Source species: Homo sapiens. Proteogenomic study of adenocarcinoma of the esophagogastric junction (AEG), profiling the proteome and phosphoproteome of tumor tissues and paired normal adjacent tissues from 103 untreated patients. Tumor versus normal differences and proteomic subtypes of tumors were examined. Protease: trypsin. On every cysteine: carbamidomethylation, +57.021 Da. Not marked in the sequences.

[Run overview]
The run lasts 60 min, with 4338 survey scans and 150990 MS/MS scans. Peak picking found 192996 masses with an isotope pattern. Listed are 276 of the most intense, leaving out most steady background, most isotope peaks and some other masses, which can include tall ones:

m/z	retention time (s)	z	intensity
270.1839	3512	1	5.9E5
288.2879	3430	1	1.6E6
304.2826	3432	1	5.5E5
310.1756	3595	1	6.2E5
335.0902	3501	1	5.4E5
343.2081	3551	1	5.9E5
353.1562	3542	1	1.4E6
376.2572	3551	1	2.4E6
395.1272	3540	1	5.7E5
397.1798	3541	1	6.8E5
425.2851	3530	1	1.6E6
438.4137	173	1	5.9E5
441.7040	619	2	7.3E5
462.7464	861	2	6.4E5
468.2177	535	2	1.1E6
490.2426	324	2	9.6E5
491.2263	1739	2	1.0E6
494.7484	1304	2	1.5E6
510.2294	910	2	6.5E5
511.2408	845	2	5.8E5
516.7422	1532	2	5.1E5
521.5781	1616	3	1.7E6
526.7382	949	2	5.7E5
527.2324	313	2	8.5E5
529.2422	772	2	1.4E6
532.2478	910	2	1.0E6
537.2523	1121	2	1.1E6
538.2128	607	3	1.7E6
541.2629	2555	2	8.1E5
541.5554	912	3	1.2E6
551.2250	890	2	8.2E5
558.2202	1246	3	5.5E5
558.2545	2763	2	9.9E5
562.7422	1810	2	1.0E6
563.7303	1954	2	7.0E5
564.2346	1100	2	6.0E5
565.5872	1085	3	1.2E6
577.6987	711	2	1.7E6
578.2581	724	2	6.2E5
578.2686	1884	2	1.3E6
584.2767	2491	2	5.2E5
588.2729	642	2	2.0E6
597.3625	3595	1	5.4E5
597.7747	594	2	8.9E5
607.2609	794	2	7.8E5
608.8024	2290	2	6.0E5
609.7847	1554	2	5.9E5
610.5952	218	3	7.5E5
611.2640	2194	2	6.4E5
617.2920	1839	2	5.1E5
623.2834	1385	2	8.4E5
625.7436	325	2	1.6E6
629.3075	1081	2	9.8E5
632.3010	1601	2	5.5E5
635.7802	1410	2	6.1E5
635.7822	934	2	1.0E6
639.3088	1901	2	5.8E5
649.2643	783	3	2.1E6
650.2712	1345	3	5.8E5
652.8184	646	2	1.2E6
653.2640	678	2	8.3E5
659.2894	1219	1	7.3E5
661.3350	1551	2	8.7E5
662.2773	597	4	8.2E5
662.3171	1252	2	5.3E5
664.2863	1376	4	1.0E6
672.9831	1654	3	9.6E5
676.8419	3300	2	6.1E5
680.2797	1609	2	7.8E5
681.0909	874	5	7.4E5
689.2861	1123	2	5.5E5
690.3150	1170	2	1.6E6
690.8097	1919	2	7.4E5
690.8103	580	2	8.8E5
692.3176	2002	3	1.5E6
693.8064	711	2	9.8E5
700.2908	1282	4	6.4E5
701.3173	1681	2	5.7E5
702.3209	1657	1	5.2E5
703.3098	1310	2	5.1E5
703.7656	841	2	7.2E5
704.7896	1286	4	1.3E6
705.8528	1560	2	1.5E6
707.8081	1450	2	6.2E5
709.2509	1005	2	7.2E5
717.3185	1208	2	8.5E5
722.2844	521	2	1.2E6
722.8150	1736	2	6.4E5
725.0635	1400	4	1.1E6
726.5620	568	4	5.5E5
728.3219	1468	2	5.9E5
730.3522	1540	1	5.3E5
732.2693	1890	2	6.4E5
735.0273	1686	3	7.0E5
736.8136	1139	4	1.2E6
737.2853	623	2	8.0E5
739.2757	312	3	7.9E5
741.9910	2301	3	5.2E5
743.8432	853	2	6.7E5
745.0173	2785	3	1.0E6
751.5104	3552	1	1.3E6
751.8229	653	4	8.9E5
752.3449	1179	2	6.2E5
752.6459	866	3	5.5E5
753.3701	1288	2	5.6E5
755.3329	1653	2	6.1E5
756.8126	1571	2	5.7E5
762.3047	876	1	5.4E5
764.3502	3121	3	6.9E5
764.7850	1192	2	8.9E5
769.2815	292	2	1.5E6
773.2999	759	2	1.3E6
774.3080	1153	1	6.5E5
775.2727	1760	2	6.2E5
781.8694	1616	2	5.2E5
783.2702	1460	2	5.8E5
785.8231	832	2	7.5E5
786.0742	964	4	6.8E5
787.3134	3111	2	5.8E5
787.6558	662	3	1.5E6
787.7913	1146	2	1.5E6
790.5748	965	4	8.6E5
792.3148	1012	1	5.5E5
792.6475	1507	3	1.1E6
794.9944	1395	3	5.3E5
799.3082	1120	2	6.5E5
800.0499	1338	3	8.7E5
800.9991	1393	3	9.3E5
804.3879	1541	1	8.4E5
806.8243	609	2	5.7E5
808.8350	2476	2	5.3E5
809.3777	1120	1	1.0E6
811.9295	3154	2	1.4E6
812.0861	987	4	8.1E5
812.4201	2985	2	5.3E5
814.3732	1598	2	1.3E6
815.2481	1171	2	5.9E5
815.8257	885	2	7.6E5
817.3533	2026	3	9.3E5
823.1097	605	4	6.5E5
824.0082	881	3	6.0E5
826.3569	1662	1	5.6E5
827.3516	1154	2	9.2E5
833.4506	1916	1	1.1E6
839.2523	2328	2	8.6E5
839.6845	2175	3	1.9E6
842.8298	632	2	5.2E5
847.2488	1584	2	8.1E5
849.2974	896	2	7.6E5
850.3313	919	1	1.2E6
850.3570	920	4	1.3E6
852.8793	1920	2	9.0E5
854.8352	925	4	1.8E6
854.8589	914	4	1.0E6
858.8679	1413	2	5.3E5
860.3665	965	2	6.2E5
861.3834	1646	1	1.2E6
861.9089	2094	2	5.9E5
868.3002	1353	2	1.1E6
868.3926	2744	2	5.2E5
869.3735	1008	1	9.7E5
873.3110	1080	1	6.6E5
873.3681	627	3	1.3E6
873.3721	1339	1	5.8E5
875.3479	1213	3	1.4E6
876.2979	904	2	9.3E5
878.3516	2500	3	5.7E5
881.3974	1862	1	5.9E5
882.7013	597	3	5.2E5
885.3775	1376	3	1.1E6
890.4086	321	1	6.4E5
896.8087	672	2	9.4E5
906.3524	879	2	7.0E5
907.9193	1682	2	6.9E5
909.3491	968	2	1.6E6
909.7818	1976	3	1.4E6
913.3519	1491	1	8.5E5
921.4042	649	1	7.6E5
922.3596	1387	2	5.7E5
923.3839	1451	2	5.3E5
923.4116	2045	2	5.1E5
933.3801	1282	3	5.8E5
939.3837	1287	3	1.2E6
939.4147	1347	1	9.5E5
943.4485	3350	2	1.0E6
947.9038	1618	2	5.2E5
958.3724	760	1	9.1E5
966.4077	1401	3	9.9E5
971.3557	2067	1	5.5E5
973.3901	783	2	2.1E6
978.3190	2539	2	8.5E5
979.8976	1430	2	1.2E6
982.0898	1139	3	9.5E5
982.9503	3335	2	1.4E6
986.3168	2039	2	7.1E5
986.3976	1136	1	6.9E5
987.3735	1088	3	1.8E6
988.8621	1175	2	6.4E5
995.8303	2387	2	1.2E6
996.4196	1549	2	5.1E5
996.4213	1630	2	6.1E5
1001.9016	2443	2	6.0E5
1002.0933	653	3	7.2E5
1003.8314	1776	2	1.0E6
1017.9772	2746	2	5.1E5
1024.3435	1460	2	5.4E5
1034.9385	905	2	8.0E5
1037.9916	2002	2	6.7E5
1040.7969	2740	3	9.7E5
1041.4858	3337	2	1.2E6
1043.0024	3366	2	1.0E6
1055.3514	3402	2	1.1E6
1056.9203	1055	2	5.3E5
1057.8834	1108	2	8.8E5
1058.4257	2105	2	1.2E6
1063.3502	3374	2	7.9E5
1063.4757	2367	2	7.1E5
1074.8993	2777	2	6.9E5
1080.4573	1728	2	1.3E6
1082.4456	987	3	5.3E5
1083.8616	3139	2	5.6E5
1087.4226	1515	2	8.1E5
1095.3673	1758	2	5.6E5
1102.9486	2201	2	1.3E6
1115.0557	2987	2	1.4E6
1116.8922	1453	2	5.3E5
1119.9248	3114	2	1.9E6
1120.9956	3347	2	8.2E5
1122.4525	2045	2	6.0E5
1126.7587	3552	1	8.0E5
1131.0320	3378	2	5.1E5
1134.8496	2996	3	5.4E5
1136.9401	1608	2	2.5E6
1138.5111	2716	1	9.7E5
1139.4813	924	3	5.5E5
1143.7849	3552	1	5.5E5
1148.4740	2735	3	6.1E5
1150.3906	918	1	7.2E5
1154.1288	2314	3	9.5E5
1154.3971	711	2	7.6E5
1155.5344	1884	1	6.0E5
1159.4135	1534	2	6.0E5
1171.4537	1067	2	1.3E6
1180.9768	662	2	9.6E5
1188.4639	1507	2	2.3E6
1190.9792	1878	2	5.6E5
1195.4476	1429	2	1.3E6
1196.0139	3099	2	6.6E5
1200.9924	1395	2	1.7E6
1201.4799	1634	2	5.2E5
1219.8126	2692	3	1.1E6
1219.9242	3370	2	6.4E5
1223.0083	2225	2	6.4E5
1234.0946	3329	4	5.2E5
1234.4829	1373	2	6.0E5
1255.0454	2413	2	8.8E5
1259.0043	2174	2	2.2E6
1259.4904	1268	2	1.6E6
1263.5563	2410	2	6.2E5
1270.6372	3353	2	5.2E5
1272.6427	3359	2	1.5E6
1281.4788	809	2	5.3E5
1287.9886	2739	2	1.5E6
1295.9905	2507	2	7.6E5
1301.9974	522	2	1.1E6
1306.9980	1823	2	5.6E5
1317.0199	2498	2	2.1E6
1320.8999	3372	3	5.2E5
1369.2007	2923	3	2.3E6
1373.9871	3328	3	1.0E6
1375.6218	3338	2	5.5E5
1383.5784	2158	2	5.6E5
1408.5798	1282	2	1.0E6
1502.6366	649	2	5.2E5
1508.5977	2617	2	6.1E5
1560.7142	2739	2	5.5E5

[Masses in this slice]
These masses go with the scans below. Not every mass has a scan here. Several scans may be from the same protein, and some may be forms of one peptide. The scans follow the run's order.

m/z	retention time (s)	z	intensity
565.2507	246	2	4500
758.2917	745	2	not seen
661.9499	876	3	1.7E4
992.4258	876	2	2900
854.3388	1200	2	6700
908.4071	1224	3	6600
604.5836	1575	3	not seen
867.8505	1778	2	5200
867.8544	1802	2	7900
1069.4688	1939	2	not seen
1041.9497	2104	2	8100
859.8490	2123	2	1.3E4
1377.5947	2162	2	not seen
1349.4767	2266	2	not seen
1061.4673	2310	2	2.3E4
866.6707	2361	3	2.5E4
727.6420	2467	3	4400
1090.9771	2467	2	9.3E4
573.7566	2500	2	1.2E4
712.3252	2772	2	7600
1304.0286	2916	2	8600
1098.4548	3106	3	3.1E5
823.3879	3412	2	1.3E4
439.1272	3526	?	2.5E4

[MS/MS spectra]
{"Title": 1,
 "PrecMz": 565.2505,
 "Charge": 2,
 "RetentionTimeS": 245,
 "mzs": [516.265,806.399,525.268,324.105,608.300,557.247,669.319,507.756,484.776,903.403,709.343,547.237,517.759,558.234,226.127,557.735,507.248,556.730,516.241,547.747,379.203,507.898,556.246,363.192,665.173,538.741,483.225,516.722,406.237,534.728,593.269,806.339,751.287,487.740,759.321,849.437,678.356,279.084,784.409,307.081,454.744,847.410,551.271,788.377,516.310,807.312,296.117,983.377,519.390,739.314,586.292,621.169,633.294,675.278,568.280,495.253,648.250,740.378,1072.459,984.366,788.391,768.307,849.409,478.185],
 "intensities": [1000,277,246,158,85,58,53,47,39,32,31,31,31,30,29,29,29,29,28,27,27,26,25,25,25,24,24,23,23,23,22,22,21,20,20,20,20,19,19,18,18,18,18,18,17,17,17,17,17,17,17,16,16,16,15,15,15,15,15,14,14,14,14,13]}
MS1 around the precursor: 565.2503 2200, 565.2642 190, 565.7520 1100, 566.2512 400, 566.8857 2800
Possible identities:
* RS[Phospho]PTGSTTSR (confidence 0.99)
Peaks accounted for: y3 +TSR = 363.192; y5 +ST = 551.271; y6 +G = 608.300; y7 +T = 709.343; y8 +P = 806.399; b2 +RS[Phospho] = 324.105; y8-H2O = 788.391; b2-H3PO4 = 226.127; b2-NH3 = 307.081; b6-H3PO4 = 568.280; b6-H2O = 648.250; b7-H3PO4 = 669.319; a2 = 296.117; p-H3PO4++ = 516.265; p-H2O++ = 556.246; p-NH3++ = 556.730

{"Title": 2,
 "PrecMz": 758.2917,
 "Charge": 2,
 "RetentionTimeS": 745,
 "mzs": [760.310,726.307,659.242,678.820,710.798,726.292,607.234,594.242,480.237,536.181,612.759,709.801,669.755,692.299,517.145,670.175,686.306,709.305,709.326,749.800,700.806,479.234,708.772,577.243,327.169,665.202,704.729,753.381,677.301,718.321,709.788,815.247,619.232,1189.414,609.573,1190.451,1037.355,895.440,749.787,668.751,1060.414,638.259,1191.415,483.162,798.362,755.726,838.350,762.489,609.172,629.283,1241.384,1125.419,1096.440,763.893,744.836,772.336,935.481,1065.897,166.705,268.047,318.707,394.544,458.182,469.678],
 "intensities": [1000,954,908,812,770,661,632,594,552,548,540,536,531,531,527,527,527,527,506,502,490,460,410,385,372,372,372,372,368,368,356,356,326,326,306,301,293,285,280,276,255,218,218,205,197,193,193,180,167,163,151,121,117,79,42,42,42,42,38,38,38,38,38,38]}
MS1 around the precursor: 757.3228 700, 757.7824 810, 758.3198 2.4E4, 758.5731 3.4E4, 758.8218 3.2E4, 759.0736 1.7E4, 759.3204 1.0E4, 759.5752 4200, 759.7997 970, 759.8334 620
Possible identities:
* TPQPSS[Phospho]PM[Oxidation]DQM[Oxidation]GK (confidence 0.45)
* TPQPS[Phospho]SPM[Oxidation]DQM[Oxidation]GK (confidence 0.40)
These differ only in where the modification sits.
Fragments explained for the leading candidate: y4 = 479.234; y7 +PM[Oxidation]D = 838.350; y10 +PSS[Phospho] = 1189.414; y11++ +Q = 659.242; b3 +TPQ = 327.169; b9 = 1037.355; p-H3PO4++ = 709.305; p-NH3++ = 749.787; p-H3PO4++ 13C = 709.801

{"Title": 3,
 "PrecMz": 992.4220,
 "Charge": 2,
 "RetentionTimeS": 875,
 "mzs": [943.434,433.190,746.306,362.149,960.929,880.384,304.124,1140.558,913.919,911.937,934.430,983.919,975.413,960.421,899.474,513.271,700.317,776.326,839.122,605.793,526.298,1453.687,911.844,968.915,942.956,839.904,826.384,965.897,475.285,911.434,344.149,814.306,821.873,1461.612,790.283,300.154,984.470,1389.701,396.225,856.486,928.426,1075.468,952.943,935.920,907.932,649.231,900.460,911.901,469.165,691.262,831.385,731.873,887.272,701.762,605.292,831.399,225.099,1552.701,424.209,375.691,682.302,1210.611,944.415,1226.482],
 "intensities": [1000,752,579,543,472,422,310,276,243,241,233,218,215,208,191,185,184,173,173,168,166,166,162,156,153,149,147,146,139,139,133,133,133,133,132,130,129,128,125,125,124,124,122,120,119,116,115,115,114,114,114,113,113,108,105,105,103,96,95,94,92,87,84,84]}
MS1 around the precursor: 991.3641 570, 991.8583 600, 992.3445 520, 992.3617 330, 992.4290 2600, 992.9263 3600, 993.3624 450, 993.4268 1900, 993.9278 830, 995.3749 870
Possible identities:
* SHHAPM[Oxidation]S[Phospho]PGSSGGGGQPLAR (confidence 0.85)
Peaks accounted for: y10 = 899.474; y13 +PGS = 1140.558; y16++ +PM[Oxidation]S[Phospho] = 776.326; y18++ +HA = 880.384; b2 +SH = 225.099; b4 +HA = 433.190; y14-H3PO4++ = 605.292; y16-H3PO4 = 1453.687; y18-H3PO4++ = 831.399; b3-H2O = 344.149; b7-H3PO4 = 746.306; p-H3PO4++ = 943.434; p-CH4SO++ = 960.421; p-NH3++ = 983.919; int GQPL = 396.225; p-CH4SO++ 13C = 960.929

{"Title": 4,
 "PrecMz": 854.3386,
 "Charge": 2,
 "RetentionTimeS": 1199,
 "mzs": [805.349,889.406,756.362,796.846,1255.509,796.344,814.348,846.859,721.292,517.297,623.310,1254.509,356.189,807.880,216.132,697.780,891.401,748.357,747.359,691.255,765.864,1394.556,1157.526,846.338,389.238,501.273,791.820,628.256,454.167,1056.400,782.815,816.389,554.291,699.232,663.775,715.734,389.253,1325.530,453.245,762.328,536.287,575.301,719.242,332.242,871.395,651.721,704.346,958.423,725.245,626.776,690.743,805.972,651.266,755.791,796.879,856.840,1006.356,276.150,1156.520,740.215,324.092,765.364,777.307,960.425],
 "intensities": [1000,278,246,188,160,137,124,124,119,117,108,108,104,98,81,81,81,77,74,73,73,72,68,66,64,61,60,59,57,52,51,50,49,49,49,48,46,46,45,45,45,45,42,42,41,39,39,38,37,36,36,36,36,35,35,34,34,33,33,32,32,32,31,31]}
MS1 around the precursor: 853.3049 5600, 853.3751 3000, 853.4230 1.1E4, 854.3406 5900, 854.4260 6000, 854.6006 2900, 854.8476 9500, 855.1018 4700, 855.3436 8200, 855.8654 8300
Possible identities:
* SKS[Phospho]APTS[Phospho]PCDQEIK (confidence 0.98)
Peaks accounted for: y3 +EIK = 389.238; y4 +Q = 517.297; y7 +PCD = 889.406; y8 +S[Phospho] = 1056.400; y10 +PT = 1254.509; y11 +A = 1325.530; b2 +SK = 216.132; b4 +S[Phospho]A = 454.167; y7-H2O = 871.395; y8-H3PO4 = 958.423; y10-H3PO4 = 1156.520; y12-H3PO4 = 1394.556; y12-H3PO4++ = 697.780; b4-H3PO4 = 356.189; b5-H3PO4 = 453.245; b6-H3PO4 = 554.291; b7-H3PO4 = 721.292; b12-H2O++ = 715.734; p-H3PO4++ = 805.349; y10 13C = 1255.509

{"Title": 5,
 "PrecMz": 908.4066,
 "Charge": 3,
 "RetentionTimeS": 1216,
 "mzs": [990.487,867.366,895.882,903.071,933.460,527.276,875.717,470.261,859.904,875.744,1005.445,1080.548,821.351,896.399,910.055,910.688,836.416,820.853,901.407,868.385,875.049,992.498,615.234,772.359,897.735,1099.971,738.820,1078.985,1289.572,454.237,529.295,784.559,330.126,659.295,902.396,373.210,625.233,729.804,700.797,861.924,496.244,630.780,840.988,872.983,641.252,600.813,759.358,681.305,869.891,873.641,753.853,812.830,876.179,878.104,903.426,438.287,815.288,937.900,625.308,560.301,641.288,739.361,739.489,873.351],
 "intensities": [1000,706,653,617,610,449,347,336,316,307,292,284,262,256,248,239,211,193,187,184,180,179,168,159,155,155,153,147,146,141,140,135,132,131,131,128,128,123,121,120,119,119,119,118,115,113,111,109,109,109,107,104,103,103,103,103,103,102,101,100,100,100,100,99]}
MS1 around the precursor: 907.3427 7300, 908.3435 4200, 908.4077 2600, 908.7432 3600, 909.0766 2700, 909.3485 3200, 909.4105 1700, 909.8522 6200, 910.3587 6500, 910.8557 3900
Possible identities:
* KHVTTAEGT[Phospho]PGTTDQEGPPPDGPPEK (confidence 0.45)
* KHVT[Phospho]TAEGTPGTTDQEGPPPDGPPEK (confidence 0.25)
* KHVTT[Phospho]AEGTPGTTDQEGPPPDGPPEK (confidence 0.25)
These differ only in where the modification sits.
Fragments explained for the leading candidate: y3 +PEK = 373.210; y4 +P = 470.261; y5 +G = 527.276; y7 +PD = 739.361; y8 +P = 836.416; y9 +P = 933.460; y10 +G = 990.487; y17++ = 859.904; b9 = 1005.445; b12++ +PGT = 630.780; b13++ +T = 681.305; b14++ +D = 738.820; b16++ +QE = 867.366; b17++ +G = 895.882; y18-H3PO4++ = 901.407; y25-NH3++ = 1289.572; b9-H3PO4++ = 454.237; b14-H2O++ = 729.804; b15-H3PO4++ = 753.853; p-H3PO4+++ = 875.744; p-H2O+++ = 902.396

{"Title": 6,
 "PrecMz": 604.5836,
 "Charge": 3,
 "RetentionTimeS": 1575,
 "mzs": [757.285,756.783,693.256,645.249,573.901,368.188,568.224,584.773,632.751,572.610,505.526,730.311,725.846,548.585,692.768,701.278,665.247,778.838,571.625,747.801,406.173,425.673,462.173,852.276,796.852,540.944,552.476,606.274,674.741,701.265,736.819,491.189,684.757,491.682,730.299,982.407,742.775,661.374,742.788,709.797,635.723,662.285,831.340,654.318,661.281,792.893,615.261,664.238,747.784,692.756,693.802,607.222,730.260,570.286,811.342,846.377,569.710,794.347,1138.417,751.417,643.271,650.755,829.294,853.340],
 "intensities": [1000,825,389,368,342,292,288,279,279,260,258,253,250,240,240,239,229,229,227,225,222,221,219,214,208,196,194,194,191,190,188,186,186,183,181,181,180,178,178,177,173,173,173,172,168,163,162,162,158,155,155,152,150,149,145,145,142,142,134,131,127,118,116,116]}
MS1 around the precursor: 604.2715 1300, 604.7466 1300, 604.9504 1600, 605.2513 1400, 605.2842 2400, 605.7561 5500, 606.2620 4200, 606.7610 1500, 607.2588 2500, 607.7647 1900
Possible identities:
* SHHAPMS[Phospho]PGSSGGGGQPLA (confidence 0.70)
* SHHAPMSPGS[Phospho]SGGGGQPLA (confidence 0.05)
These differ only in where the modification sits.
Fragments explained for the leading candidate: b6 = 661.281; b9++ +S[Phospho]PG = 491.682; b12++ +SSG = 607.222; b13++ +G = 635.723; b14++ +G = 664.238; b15++ +G = 692.756; b16++ +Q = 756.783; b6-H2O = 643.271; b7-H3PO4 = 730.311; b11-H2O = 1138.417; b11-H2O++ = 569.710; b14-H3PO4++ = 615.261; b16-H2O++ = 747.784; b18-NH3++ = 853.340; b16++ 13C = 757.285

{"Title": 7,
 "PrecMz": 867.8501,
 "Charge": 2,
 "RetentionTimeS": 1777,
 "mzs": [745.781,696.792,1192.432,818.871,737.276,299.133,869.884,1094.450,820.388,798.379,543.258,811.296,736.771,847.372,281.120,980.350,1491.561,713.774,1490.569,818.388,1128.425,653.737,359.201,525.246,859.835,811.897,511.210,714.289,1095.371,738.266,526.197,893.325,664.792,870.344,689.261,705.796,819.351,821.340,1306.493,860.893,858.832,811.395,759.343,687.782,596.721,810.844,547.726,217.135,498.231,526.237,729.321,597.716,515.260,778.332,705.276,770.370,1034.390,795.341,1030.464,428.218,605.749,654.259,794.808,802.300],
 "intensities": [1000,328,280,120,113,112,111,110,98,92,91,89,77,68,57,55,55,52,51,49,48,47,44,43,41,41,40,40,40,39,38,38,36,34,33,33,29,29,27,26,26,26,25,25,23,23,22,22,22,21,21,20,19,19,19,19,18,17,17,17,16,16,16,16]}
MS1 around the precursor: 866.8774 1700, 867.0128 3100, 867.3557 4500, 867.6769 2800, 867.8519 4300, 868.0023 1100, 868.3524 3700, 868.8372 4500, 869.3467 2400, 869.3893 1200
Possible identities:
* LMPSNPDSGM[Oxidation]YS[Phospho]PSR (confidence 0.98)
Peaks accounted for: y3 +PSR = 359.201; y4 +S[Phospho] = 526.197; y5 +Y = 689.261; y7 +GM[Oxidation] = 893.325; y8 +S = 980.350; y9 +D = 1095.371; y10 +P = 1192.432; y10++ = 596.721; y11 +N = 1306.493; y11++ = 653.737; y13 +PS = 1490.569; y13++ = 745.781; y14++ +M = 811.296; b5 = 543.258; y4-H3PO4 = 428.218; y7-H3PO4 = 795.341; y10-H3PO4 = 1094.450; y10-CH4SO = 1128.425; y10-H3PO4++ = 547.726; y13-H3PO4++ = 696.792; y13-H2O++ = 736.771; y13-NH3++ = 737.276; y14-H2O++ = 802.300; b5-H2O = 525.246; b5-NH3 = 526.237; a2 = 217.135; a5 = 515.260; p-H3PO4++ = 818.871; p-H2O++ = 858.832; int PSN-H2O = 281.120; int PSN = 299.133; int PSNPD = 511.210; y13 13C = 1491.561

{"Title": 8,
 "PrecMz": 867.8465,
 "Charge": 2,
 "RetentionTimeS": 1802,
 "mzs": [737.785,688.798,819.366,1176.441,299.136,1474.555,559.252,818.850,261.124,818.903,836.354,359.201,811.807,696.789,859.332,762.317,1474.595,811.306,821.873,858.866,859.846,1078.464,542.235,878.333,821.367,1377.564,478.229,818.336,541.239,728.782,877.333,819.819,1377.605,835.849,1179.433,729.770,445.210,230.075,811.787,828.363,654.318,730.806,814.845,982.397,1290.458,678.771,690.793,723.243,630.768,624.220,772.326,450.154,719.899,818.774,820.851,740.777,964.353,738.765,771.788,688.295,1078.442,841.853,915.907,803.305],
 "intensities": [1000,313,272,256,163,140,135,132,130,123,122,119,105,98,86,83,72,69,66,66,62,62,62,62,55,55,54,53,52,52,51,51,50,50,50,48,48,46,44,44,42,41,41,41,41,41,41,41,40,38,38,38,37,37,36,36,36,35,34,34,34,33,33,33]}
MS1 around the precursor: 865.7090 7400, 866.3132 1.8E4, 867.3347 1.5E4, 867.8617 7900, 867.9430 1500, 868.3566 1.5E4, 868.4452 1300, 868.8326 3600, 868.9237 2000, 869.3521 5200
Possible identities:
* LM[Oxidation]PSNPDSGMYS[Phospho]PSR (confidence 0.95)
Peaks accounted for: y3 +PSR = 359.201; y7 = 877.333; y8 +S = 964.353; y10 +PD = 1176.441; y11 +N = 1290.458; y13 +PS = 1474.555; y13++ = 737.785; y14++ +M[Oxidation] = 811.306; b2 +LM[Oxidation] = 261.124; b4 +PS = 445.210; b5 +N = 559.252; y10-H3PO4 = 1078.464; y13-H3PO4++ = 688.798; y13-H2O++ = 728.782; y14-H3PO4++ = 762.317; b5-H2O = 541.239; b5-NH3 = 542.235; p-H3PO4++ = 818.850; p-CH4SO++ = 835.849; p-NH3++ = 859.332; int PSN = 299.136; y14++ 13C = 811.807

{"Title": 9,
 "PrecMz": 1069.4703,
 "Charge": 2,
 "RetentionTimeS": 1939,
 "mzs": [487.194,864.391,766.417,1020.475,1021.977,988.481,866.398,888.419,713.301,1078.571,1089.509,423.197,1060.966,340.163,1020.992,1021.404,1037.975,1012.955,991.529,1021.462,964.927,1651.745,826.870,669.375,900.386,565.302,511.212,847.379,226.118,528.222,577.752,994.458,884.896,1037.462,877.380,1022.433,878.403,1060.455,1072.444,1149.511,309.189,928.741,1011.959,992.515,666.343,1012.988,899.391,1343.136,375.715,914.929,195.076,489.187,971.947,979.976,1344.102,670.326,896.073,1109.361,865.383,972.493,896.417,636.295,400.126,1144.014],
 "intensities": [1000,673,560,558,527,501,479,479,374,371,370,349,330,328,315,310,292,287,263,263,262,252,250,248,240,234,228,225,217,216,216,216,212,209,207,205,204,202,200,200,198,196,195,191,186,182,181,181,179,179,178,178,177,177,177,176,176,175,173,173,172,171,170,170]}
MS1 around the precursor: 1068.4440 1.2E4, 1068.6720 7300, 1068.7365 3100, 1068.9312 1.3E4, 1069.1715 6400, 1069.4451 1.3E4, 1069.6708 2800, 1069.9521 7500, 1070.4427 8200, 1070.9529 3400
Possible identities:
* NPQM[Oxidation]PQYSSPQPGSALS[Phospho]PR (confidence 0.85)
Peaks accounted for: y8 = 864.391; y10 +PQ = 1089.509; y15 = 1651.745; b3 +NPQ = 340.163; b4 +M[Oxidation] = 487.194; y7-H3PO4 = 669.375; y8-H3PO4 = 766.417; y8-NH3 = 847.379; y10-H3PO4 = 991.529; y11-H3PO4 = 1078.571; y17-H3PO4++ = 914.929; b2-NH3 = 195.076; b4-CH4SO = 423.197; p-H3PO4++ = 1020.475; p-H2O++ = 1060.455; p-NH3++ = 1060.966

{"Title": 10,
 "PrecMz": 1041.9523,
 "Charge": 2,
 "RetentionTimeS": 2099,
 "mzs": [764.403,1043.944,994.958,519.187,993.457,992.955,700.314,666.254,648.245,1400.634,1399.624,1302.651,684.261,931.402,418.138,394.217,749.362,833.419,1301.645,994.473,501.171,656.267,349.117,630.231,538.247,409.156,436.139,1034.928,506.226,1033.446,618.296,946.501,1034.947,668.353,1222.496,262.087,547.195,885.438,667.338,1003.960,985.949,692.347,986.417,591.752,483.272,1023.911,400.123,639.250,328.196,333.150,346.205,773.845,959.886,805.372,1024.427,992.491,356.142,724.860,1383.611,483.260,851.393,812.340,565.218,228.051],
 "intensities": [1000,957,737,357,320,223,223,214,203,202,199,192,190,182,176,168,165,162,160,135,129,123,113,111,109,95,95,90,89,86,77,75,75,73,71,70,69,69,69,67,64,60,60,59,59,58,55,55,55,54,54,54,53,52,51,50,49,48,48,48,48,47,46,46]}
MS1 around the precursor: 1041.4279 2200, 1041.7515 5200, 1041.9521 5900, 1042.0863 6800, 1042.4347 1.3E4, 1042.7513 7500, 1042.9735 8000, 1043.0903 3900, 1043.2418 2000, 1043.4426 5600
Possible identities:
* TCSSTFPEELS[Phospho]PPSHQAK (confidence 0.99)
Peaks accounted for: y3 +QAK = 346.205; y4 +H = 483.272; y7 +PPS = 764.403; y8 +S[Phospho] = 931.402; y12 = 1399.624; y12++ = 700.314; y13++ +F = 773.845; b2 +TC = 262.087; b3 +S = 349.117; b6 +STF = 684.261; y3-H2O = 328.196; y8-H3PO4 = 833.419; y9-H3PO4 = 946.501; y12-H3PO4 = 1301.645; y13-H3PO4++ = 724.860; b4-H2O = 418.138; b5-H2O = 519.187; b6-H2O = 666.254; b17-H2O++ = 959.886; a6 = 656.267; p-H3PO4++ = 992.955; p-NH3++ = 1033.446; int PEE = 356.142; int PPSHQA = 618.296; p-H3PO4++ 13C = 993.457; y12-H3PO4 13C = 1302.651; y12 13C = 1400.634

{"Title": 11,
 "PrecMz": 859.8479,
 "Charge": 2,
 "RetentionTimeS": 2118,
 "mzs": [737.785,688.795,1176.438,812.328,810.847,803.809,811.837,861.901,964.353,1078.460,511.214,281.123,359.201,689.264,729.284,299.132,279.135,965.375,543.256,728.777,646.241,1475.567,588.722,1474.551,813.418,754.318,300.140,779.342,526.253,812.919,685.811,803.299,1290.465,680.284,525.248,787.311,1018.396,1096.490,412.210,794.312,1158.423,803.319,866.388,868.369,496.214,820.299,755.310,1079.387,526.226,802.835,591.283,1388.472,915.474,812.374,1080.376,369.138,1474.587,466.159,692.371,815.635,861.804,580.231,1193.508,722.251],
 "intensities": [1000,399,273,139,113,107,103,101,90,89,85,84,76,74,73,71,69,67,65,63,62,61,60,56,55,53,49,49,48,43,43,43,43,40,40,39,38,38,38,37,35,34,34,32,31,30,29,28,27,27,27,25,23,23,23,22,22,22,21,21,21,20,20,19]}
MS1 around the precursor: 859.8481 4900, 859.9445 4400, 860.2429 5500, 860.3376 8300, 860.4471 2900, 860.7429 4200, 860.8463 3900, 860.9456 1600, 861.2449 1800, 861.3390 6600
Relative to scan 8, the neutral mass is about 16.00 Da lighter. Recurring here: that scan's y3, y8, y10, y11, y13 and y13++. Shifted by that mass, divided by the ion's charge: scan 8's b5 to 543.256, y14++ to 803.299.
Possible identities:
* LMPSNPDSGMYS[Phospho]PSR (confidence 0.98)
Peaks accounted for: y3 +PSR = 359.201; y5 +YS[Phospho] = 689.264; y6 +M = 820.299; y8 +SG = 964.353; y9 +D = 1079.387; y10 +P = 1176.438; y10++ = 588.722; y11 +N = 1290.465; y13 +PS = 1474.551; y13++ = 737.785; y14++ +M = 803.299; b5 = 543.256; b11 = 1193.508; y5-H3PO4 = 591.283; y7-H3PO4 = 779.342; y8-H3PO4 = 866.388; y10-H3PO4 = 1078.460; y10-H2O = 1158.423; y13-H3PO4++ = 688.795; y13-H2O++ = 728.777; y13-NH3++ = 729.284; y14-H3PO4++ = 754.318; y14-H2O++ = 794.312; b5-H2O = 525.248; b5-NH3 = 526.226; p-H3PO4++ = 810.847; int PSN-H2O = 281.123; int PSN = 299.132; int PSNPD = 511.214; y13 13C = 1475.567

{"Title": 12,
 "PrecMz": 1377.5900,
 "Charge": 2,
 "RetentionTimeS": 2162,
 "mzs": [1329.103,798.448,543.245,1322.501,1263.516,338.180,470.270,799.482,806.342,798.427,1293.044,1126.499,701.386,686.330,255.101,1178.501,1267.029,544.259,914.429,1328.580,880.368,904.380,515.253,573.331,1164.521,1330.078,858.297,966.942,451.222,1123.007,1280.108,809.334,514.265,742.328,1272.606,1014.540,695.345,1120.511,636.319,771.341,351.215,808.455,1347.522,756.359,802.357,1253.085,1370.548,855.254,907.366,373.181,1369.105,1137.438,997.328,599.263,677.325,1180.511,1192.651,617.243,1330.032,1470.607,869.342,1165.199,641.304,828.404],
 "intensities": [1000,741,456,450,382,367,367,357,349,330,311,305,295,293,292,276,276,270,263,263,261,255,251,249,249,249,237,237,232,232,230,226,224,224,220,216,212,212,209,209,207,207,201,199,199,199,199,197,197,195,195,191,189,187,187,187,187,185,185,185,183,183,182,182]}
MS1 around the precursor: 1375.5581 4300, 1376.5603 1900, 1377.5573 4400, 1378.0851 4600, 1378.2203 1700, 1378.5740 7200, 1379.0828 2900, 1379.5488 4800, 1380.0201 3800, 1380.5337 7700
Possible identities:
* GGGSAAAAAAAAASGGGVS[Phospho]PDNSIEHSDYR (confidence 0.45)
Peaks accounted for: y2 +YR = 338.180; y6 = 806.342; y9 +NSI = 1120.511; b8 = 543.245; b11 +AAA = 756.359; a8 = 515.253; p-H3PO4++ = 1328.580

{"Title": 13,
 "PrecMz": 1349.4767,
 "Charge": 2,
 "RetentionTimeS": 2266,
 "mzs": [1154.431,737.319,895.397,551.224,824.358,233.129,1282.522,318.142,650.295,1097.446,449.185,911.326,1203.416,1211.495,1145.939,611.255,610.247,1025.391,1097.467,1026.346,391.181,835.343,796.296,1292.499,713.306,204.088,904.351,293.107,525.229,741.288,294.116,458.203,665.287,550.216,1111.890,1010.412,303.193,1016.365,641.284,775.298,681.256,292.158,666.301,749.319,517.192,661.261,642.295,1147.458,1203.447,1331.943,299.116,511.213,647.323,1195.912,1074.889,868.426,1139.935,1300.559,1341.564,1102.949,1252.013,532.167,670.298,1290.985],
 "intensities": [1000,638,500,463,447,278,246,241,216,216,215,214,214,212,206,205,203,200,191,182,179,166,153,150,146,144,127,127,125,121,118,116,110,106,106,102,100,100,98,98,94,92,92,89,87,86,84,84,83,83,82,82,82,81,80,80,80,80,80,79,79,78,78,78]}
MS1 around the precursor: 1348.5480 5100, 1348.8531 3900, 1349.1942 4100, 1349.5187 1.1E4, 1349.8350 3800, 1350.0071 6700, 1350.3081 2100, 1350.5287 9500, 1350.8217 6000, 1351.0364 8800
Possible identities:
* YEPYGMYS[Phospho]DDDANSDASSVCSER (confidence 0.98)
Peaks accounted for: y4 = 551.224; y5 +V = 650.295; y6 +S = 737.319; y7 +S = 824.358; y8 +A = 895.397; y9 +D = 1010.412; y10 +S = 1097.446; y11 +N = 1211.495; y12 +A = 1282.522; y21++ = 1203.416; b5 = 610.247; b6 +M = 741.288; b7 +Y = 904.351; y21-H3PO4++ = 1154.431; int PYG = 318.142; int PYGM = 449.185

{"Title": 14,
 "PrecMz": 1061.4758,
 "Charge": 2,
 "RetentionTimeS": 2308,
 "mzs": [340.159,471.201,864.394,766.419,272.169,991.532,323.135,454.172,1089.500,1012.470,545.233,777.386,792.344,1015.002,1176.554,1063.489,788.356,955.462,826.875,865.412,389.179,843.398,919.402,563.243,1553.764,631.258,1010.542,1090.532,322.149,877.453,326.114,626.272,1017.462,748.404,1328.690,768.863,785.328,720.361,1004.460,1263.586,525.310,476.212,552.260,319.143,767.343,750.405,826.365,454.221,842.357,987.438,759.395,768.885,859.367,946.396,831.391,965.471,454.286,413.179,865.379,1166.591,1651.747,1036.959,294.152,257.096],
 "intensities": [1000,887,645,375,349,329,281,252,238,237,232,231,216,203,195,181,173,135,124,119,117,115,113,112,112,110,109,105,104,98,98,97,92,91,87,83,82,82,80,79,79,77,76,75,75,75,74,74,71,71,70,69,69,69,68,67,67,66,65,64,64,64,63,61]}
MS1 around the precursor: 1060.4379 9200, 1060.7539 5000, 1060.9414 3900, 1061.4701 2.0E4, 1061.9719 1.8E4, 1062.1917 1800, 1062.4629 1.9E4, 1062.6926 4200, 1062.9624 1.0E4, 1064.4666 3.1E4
Relative to scan 9, this peptide measures about 15.99 Da lighter. Recurring here: scan 9's b3, y8, y10 and y15. Shifted by that mass: scan 9's b4 to 471.201.
Possible identities:
* NPQMPQYSSPQPGSALS[Phospho]PR (confidence 0.98)
Peaks accounted for: y2 +PR = 272.169; y4 +LS[Phospho] = 552.260; y7 +GSA = 767.343; y8 +P = 864.394; y10 +PQ = 1089.500; y11 +S = 1176.554; y12 +S = 1263.586; y15 +PQY = 1651.747; y15++ = 826.365; y18++ +PQM = 1004.460; b3 +NPQ = 340.159; b4 +M = 471.201; b7 +PQY = 859.367; b8 +S = 946.396; y4-H3PO4 = 454.286; y5-H3PO4 = 525.310; y8-H3PO4 = 766.419; y10-H3PO4 = 991.532; y15-H3PO4 = 1553.764; y15-H3PO4++ = 777.386; y18-H3PO4++ = 955.462; b3-H2O = 322.149; b3-NH3 = 323.135; b4-NH3 = 454.172; b7-NH3 = 842.357; p-H3PO4++ = 1012.470; int PQY = 389.179; int PQYS = 476.212; int PQYSS = 563.243

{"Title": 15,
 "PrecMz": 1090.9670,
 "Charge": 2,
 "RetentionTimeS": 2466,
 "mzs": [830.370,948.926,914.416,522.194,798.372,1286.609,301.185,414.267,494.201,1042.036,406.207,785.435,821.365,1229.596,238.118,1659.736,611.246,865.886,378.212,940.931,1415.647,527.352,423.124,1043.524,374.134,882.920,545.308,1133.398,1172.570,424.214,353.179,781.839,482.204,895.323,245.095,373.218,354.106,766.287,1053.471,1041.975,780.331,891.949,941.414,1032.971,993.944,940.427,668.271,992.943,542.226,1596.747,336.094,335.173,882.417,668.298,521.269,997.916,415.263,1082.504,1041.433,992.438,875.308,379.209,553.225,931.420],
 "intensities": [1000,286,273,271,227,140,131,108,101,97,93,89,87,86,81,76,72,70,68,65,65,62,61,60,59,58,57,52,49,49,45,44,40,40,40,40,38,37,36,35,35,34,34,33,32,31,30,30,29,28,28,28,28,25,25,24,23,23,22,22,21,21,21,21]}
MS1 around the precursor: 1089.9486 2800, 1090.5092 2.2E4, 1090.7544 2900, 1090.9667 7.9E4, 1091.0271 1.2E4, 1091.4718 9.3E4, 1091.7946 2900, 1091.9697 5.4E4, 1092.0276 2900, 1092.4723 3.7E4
Possible identities:
* VSS[Phospho]PAPM[Oxidation]EGGEEEEELLGPK (confidence 0.99)
Peaks accounted for: y3 +GPK = 301.185; y4 +L = 414.267; y5 +L = 527.352; y7 +EE = 785.435; y9 +EE = 1043.524; y10 +E = 1172.570; y11 +G = 1229.596; y12 +G = 1286.609; y13 +E = 1415.647; y14++ +M[Oxidation] = 781.839; y15 +P = 1659.736; y15++ = 830.370; y16++ +A = 865.886; y17++ +P = 914.416; y18++ +S[Phospho] = 997.916; y19++ +S = 1041.433; b3 +VSS[Phospho] = 354.106; b5 +PA = 522.194; b7 +PM[Oxidation] = 766.287; b8 +E = 895.323; y15-CH4SO++ = 798.372; y15-H2O++ = 821.365; y17-CH4SO++ = 882.417; y18-H3PO4++ = 948.926; y19-H3PO4++ = 992.438; b3-H2O = 336.094; b4-H3PO4 = 353.179; b5-H3PO4 = 424.214; b6-H3PO4 = 521.269; b7-H3PO4 = 668.298; a5 = 494.201; p-H3PO4++ = 1041.975; int PM[Oxidation] = 245.095; int PM[Oxidation]E = 374.134; int SS[Phospho]PA = 423.124; int PAPM[Oxidation]E = 542.226; y17-CH4SO++ 13C = 882.920; y19-H3PO4++ 13C = 992.943

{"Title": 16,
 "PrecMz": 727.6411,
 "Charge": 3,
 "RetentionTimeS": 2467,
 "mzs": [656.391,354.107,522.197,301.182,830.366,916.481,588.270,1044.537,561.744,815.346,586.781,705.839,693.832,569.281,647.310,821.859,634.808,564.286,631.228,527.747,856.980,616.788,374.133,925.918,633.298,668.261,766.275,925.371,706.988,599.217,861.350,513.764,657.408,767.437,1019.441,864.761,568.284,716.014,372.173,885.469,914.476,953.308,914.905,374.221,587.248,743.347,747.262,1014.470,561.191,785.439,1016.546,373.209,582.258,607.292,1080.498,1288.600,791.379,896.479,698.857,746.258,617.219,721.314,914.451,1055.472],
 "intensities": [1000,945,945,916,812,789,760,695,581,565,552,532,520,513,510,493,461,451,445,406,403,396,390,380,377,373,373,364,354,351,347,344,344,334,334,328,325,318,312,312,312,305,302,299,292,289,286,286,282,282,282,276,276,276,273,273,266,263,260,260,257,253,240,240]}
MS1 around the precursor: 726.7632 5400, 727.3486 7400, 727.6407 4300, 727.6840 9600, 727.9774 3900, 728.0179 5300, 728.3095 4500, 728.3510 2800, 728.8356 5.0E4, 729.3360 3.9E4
The same neutral mass as scan 15, at another charge and at about the same time. The peaks in common include that scan's b3, b5, b7, y3, y7 and y15++.
Possible identities:
* VSS[Phospho]PAPM[Oxidation]EGGEEEEELLGPK (confidence 0.70)
* VS[Phospho]SPAPM[Oxidation]EGGEEEEELLGPK (confidence 0.20)
These differ only in where the modification sits.
Fragments explained for the leading candidate: y3 +GPK = 301.182; y6 +ELL = 656.391; y7 +E = 785.439; y8 +E = 914.476; y10++ +EE = 586.781; y15++ = 830.366; b3 +VSS[Phospho] = 354.107; b5 +PA = 522.197; b7 +PM[Oxidation] = 766.275; y15-NH3++ = 821.859; int EEL = 372.173; int PM[Oxidation]E = 374.133; int PM[Oxidation]EGGE = 617.219

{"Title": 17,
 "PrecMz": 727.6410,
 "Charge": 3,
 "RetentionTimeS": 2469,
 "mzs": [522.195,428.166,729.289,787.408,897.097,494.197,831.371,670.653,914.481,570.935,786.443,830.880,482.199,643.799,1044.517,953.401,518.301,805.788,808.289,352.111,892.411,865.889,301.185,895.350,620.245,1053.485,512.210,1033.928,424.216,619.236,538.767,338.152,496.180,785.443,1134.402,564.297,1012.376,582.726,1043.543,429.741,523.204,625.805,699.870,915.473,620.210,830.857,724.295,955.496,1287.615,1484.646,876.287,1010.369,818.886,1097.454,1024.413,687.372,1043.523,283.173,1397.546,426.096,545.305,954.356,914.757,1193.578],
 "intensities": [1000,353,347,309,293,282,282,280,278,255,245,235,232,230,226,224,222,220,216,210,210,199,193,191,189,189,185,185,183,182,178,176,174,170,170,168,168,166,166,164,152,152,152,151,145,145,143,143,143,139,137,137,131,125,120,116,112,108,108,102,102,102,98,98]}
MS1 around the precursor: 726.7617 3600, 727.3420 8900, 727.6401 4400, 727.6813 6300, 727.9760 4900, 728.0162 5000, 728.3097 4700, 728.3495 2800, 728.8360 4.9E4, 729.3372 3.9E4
The same neutral mass as scan 15, in a different charge state and at about the same time. The peaks in common include that scan's b5, y3, y7, y9 and y16++.
Possible identities:
* VSS[Phospho]PAPM[Oxidation]EGGEEEEELLGPK (confidence 0.65)
* VS[Phospho]SPAPM[Oxidation]EGGEEEEELLGPK (confidence 0.25)
These differ only in where the modification sits.
Fragments explained for the leading candidate: y3 +GPK = 301.185; y7 = 785.443; y8 +E = 914.481; y9 +E = 1043.523; y12++ +GGE = 643.799; y16++ = 865.889; b5 = 522.195; y3-H2O = 283.173; b5-H3PO4 = 424.216; a5 = 494.197

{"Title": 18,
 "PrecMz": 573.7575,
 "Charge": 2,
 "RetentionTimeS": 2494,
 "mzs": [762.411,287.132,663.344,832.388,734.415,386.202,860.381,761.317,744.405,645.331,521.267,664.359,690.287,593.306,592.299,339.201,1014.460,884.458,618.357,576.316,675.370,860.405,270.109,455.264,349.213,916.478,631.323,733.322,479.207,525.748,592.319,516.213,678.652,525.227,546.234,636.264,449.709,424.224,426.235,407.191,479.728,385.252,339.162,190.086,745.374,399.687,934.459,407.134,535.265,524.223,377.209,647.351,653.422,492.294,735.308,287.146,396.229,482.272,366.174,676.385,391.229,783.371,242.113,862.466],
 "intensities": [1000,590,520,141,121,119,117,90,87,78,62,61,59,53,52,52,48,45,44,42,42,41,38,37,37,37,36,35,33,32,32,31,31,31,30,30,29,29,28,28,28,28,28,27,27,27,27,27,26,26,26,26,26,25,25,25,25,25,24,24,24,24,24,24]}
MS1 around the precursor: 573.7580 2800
Possible identities:
* SGPLS[Phospho]PAAVPGN (confidence 0.99)
Peaks accounted for: y3 +PGN = 287.132; y4 +V = 386.202; b3 +SGP = 242.113; b7 = 690.287; b8 +A = 761.317; b9 +V = 860.381; b11 +PG = 1014.460; y3-NH3 = 270.109; b5-H3PO4 = 424.224; b6-H3PO4 = 521.267; b7-H3PO4 = 592.299; b8-H3PO4 = 663.344; b9-H3PO4 = 762.411; b11-H3PO4 = 916.478; a8 = 733.322; a9 = 832.388; int PAAV = 339.201

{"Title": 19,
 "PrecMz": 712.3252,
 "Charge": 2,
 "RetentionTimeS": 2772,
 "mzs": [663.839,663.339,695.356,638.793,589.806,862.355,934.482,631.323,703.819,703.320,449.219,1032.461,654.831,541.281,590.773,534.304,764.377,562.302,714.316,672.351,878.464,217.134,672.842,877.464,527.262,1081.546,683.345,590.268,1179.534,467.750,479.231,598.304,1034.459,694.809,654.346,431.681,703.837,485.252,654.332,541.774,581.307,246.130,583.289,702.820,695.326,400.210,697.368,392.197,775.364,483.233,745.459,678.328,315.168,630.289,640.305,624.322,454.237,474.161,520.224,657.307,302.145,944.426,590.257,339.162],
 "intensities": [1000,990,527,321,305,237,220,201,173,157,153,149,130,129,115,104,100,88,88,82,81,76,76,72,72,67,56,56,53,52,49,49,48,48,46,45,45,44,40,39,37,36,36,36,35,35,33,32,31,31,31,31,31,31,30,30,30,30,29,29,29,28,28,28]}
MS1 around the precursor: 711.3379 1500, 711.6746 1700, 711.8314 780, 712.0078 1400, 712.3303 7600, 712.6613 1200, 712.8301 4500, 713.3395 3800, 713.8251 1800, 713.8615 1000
Possible identities:
* FPFGIS[Phospho]PAQSHR (confidence 0.99)
Peaks accounted for: y4 = 527.262; y5 +A = 598.304; y6 +P = 695.356; y7 +S[Phospho] = 862.355; y7++ = 431.681; y9 +GI = 1032.461; y10 +F = 1179.534; y10++ = 590.268; y11++ +P = 638.793; b3 +FPF = 392.197; b4 +G = 449.219; b5 +I = 562.302; y6-NH3 = 678.328; y7-H3PO4 = 764.377; y8-H3PO4 = 877.464; y9-H3PO4 = 934.482; y9-H3PO4++ = 467.750; y10-H3PO4 = 1081.546; y10-H3PO4++ = 541.281; y11-H3PO4++ = 589.806; b6-H3PO4 = 631.323; a2 = 217.134; a5 = 534.304; p-H3PO4++ = 663.339; p-H2O++ = 703.320; p-NH3++ = 703.819; p-H3PO4++ 13C = 663.839

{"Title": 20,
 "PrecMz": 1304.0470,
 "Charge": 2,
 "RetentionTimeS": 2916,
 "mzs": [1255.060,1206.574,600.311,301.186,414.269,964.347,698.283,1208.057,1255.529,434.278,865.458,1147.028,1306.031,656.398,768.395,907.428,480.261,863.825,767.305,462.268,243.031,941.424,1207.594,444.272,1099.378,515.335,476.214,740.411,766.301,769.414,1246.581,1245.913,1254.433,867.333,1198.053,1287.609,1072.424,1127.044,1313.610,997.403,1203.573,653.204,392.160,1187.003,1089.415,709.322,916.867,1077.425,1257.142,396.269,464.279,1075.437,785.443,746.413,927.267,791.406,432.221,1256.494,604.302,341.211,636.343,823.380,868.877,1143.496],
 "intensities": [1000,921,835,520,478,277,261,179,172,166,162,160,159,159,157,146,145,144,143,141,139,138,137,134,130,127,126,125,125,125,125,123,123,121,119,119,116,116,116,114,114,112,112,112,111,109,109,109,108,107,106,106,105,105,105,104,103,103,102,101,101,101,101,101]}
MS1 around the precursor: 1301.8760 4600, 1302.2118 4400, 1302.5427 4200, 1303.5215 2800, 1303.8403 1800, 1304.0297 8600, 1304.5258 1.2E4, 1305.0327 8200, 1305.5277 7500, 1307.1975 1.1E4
Compared with scan 15, this peptide measures about 426.16 Da heavier. Recurring here: that scan's y3, y4 and y7.
Possible identities:
* FSKVS[Phospho]S[Phospho]PAPMEGGEEEEELLGPK (confidence 0.85)
Peaks accounted for: y3 +GPK = 301.186; y4 +L = 414.269; y6 +EL = 656.398; y7 +E = 785.443; y21++ = 1187.003; b4 = 462.268; b8 = 964.347; y7-NH3 = 768.395; b6-H3PO4 = 698.283; p-H3PO4++ = 1255.060

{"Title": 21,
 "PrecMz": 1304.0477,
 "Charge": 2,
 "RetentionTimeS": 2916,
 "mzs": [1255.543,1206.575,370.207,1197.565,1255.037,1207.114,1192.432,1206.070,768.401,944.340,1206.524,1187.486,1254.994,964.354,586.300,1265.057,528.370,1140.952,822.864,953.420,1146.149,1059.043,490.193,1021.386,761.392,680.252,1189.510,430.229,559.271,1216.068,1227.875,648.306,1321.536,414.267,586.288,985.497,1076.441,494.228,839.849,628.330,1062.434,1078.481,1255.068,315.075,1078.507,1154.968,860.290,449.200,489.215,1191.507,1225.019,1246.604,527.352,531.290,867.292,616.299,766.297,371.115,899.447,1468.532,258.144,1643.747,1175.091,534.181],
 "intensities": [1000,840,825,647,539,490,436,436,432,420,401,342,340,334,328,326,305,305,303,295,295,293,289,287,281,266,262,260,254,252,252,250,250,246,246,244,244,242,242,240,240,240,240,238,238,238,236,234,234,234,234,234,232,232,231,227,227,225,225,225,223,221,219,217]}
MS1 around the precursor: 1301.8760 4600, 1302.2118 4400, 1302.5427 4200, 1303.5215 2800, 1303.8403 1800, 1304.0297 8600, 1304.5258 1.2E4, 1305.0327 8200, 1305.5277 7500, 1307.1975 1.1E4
Possible identities:
* FSKVS[Phospho]S[Phospho]PAPMEGGEEEEELLGPK (confidence 0.45)
* FS[Phospho]KVSS[Phospho]PAPMEGGEEEEELLGPK (confidence 0.15)
These differ only in where the modification sits.
Fragments explained for the leading candidate: y4 = 414.267; y5 +L = 527.352; y15 = 1643.747; b8 = 964.354; b10 +PM = 1192.432; y7-NH3 = 768.401; b5-H3PO4 = 531.290; p-H3PO4++ = 1255.068

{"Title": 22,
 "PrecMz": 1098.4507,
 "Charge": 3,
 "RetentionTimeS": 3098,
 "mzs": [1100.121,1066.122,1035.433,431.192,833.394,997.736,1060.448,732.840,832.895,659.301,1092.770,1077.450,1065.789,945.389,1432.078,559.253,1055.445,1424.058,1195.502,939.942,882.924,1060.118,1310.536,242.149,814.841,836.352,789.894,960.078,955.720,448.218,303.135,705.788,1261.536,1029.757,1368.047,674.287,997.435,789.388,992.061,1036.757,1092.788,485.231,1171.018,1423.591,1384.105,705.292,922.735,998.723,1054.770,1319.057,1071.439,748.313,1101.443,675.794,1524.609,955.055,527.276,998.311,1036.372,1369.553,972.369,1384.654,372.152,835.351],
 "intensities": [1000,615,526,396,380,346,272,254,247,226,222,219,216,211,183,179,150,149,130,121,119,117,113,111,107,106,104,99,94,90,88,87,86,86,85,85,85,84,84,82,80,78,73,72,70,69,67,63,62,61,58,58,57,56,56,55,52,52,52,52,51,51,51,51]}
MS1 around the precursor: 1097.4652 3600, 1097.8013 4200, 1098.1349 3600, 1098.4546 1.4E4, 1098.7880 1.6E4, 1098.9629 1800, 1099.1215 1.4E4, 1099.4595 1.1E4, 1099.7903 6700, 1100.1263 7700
Possible identities:
* [Acetyl]-M[Oxidation]LQQDS[Phospho]NDDTEDVSLFDAEEETTNRPR (confidence 0.55)
* [Acetyl]-M[Oxidation]LQQDSNDDT[Phospho]EDVSLFDAEEETTNRPR (confidence 0.35)
These differ only in where the modification sits.
Fragments explained for the leading candidate: y11++ = 659.301; y12++ +F = 732.840; y13++ +L = 789.388; y14++ +S = 832.895; y16++ +DV = 939.942; y22++ = 1310.536; y23++ +D = 1368.047; y24++ +Q = 1432.078; y24+++ = 955.055; y25+++ +Q = 997.736; y26+++ +L = 1035.433; b2 +[Acetyl]-M[Oxidation]L = 303.135; b3 +Q = 431.192; b4 +Q = 559.253; b5 +D = 674.287; y22-H3PO4++ = 1261.536; y23-H3PO4++ = 1319.057; b8-H3PO4 = 972.369; p-H3PO4+++ = 1065.789; p-NH3+++ = 1092.770; int QQD = 372.152; int LQQD = 485.231; y13++ 13C = 789.894; y14++ 13C = 833.394; p-H3PO4+++ 13C = 1066.122

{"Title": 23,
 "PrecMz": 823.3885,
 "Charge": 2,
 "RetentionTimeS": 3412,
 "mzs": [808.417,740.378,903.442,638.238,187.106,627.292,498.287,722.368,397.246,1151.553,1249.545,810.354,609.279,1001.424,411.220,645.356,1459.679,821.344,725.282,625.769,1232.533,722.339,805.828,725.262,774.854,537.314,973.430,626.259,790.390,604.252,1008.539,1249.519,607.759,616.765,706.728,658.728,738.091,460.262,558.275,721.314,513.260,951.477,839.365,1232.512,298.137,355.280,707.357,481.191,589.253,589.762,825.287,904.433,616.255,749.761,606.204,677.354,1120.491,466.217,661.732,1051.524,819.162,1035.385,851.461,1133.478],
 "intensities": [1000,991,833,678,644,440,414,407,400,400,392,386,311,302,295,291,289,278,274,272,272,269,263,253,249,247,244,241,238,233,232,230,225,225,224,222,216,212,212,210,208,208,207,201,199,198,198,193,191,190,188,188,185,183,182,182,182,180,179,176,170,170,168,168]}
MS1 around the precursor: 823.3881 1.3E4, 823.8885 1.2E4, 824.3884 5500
Possible identities:
* VES[Phospho]LESLYFTPIPA (confidence 0.75)
* VESLES[Phospho]LYFTPIPA (confidence 0.20)
These differ only in where the modification sits.
Fragments explained for the leading candidate: y2 +PA = 187.106; y4 +PI = 397.246; y5 +T = 498.287; y6 +F = 645.356; y7 +Y = 808.417; y9 +SL = 1008.539; b5 = 638.238; b6 +S = 725.282; b8 +LY = 1001.424; b10 +FT = 1249.545; b12 +PI = 1459.679; b3-H3PO4 = 298.137; b4-H3PO4 = 411.220; b6-H3PO4 = 627.292; b7-H3PO4 = 740.378; b8-H3PO4 = 903.442; b10-H3PO4 = 1151.553; a8 = 973.430

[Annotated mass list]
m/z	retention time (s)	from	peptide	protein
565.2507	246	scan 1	RS[Phospho]PTGSTTSR	CLASP1
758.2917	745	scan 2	TPQPSS[Phospho]PM[Oxidation]DQM[Oxidation]GK (site uncertain)	ARID1A
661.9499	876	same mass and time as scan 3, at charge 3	SHHAPM[Oxidation]S[Phospho]PGSSGGGGQPLAR	ARID1A
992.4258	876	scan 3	SHHAPM[Oxidation]S[Phospho]PGSSGGGGQPLAR	ARID1A
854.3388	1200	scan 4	SKS[Phospho]APTS[Phospho]PCDQEIK	PRKCE
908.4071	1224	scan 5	KHVTTAEGT[Phospho]PGTTDQEGPPPDGPPEK (site uncertain)	ARID1A
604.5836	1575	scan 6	SHHAPMS[Phospho]PGSSGGGGQPLA (uncertain)	ARID1A, if the peptide is right
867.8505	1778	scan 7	LMPSNPDSGM[Oxidation]YS[Phospho]PSR	ARID1A
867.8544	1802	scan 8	LM[Oxidation]PSNPDSGMYS[Phospho]PSR	ARID1A
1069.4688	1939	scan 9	NPQM[Oxidation]PQYSSPQPGSALS[Phospho]PR	ARID1A
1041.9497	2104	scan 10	TCSSTFPEELS[Phospho]PPSHQAK	NUMA1
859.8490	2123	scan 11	LMPSNPDSGMYS[Phospho]PSR	ARID1A
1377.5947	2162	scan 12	GGGSAAAAAAAAASGGGVS[Phospho]PDNSIEHSDYR (only a guess)	PBX2, if the peptide is right
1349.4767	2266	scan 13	YEPYGMYS[Phospho]DDDANSDASSVCSER	CLASP1
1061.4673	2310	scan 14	NPQMPQYSSPQPGSALS[Phospho]PR	ARID1A
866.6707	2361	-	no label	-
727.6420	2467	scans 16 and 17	VSS[Phospho]PAPM[Oxidation]EGGEEEEELLGPK (site uncertain)	ARID1A
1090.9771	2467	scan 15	VSS[Phospho]PAPM[Oxidation]EGGEEEEELLGPK	ARID1A
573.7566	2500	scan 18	SGPLS[Phospho]PAAVPGN	ARID1A
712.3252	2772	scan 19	FPFGIS[Phospho]PAQSHR	ARID1A
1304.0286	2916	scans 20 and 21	FSKVS[Phospho]S[Phospho]PAPMEGGEEEEELLGPK	ARID1A
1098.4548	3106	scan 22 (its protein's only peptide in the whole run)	[Acetyl]-M[Oxidation]LQQDS[Phospho]NDDTEDVSLFDAEEETTNRPR (site uncertain)	TVP23B (or a close relative) (rests on one peptide)
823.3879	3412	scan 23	VES[Phospho]LESLYFTPIPA (site uncertain)	NUMA1
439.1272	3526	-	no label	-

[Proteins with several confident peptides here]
- Scans 1 and 13: 2 peptides of CLIP-associating protein 1 (CLASP1, Q7Z460). These scans cover residues 571-580 and 816-838 of its 1538 residues.
- Scans 2, 3, 5, 7, 8, 9, 11, 14, 15, 16, 17, 18, 19 and 20: 9 peptides of AT-rich interactive domain-containing protein 1A (ARID1A, O14497). These scans cover residues 357-389, 711-722, 756-774, 1309-1323, 1750-1772, 1880-1905 and 1939-1950 of its 2285 residues. Scans 6 and 21 may belong here too.
- Scans 10 and 23: 2 peptides of Nuclear mitotic apparatus protein 1 (NUMA1, Q14980). These scans cover residues 159-176 and 1767-1780 of its 2115 residues.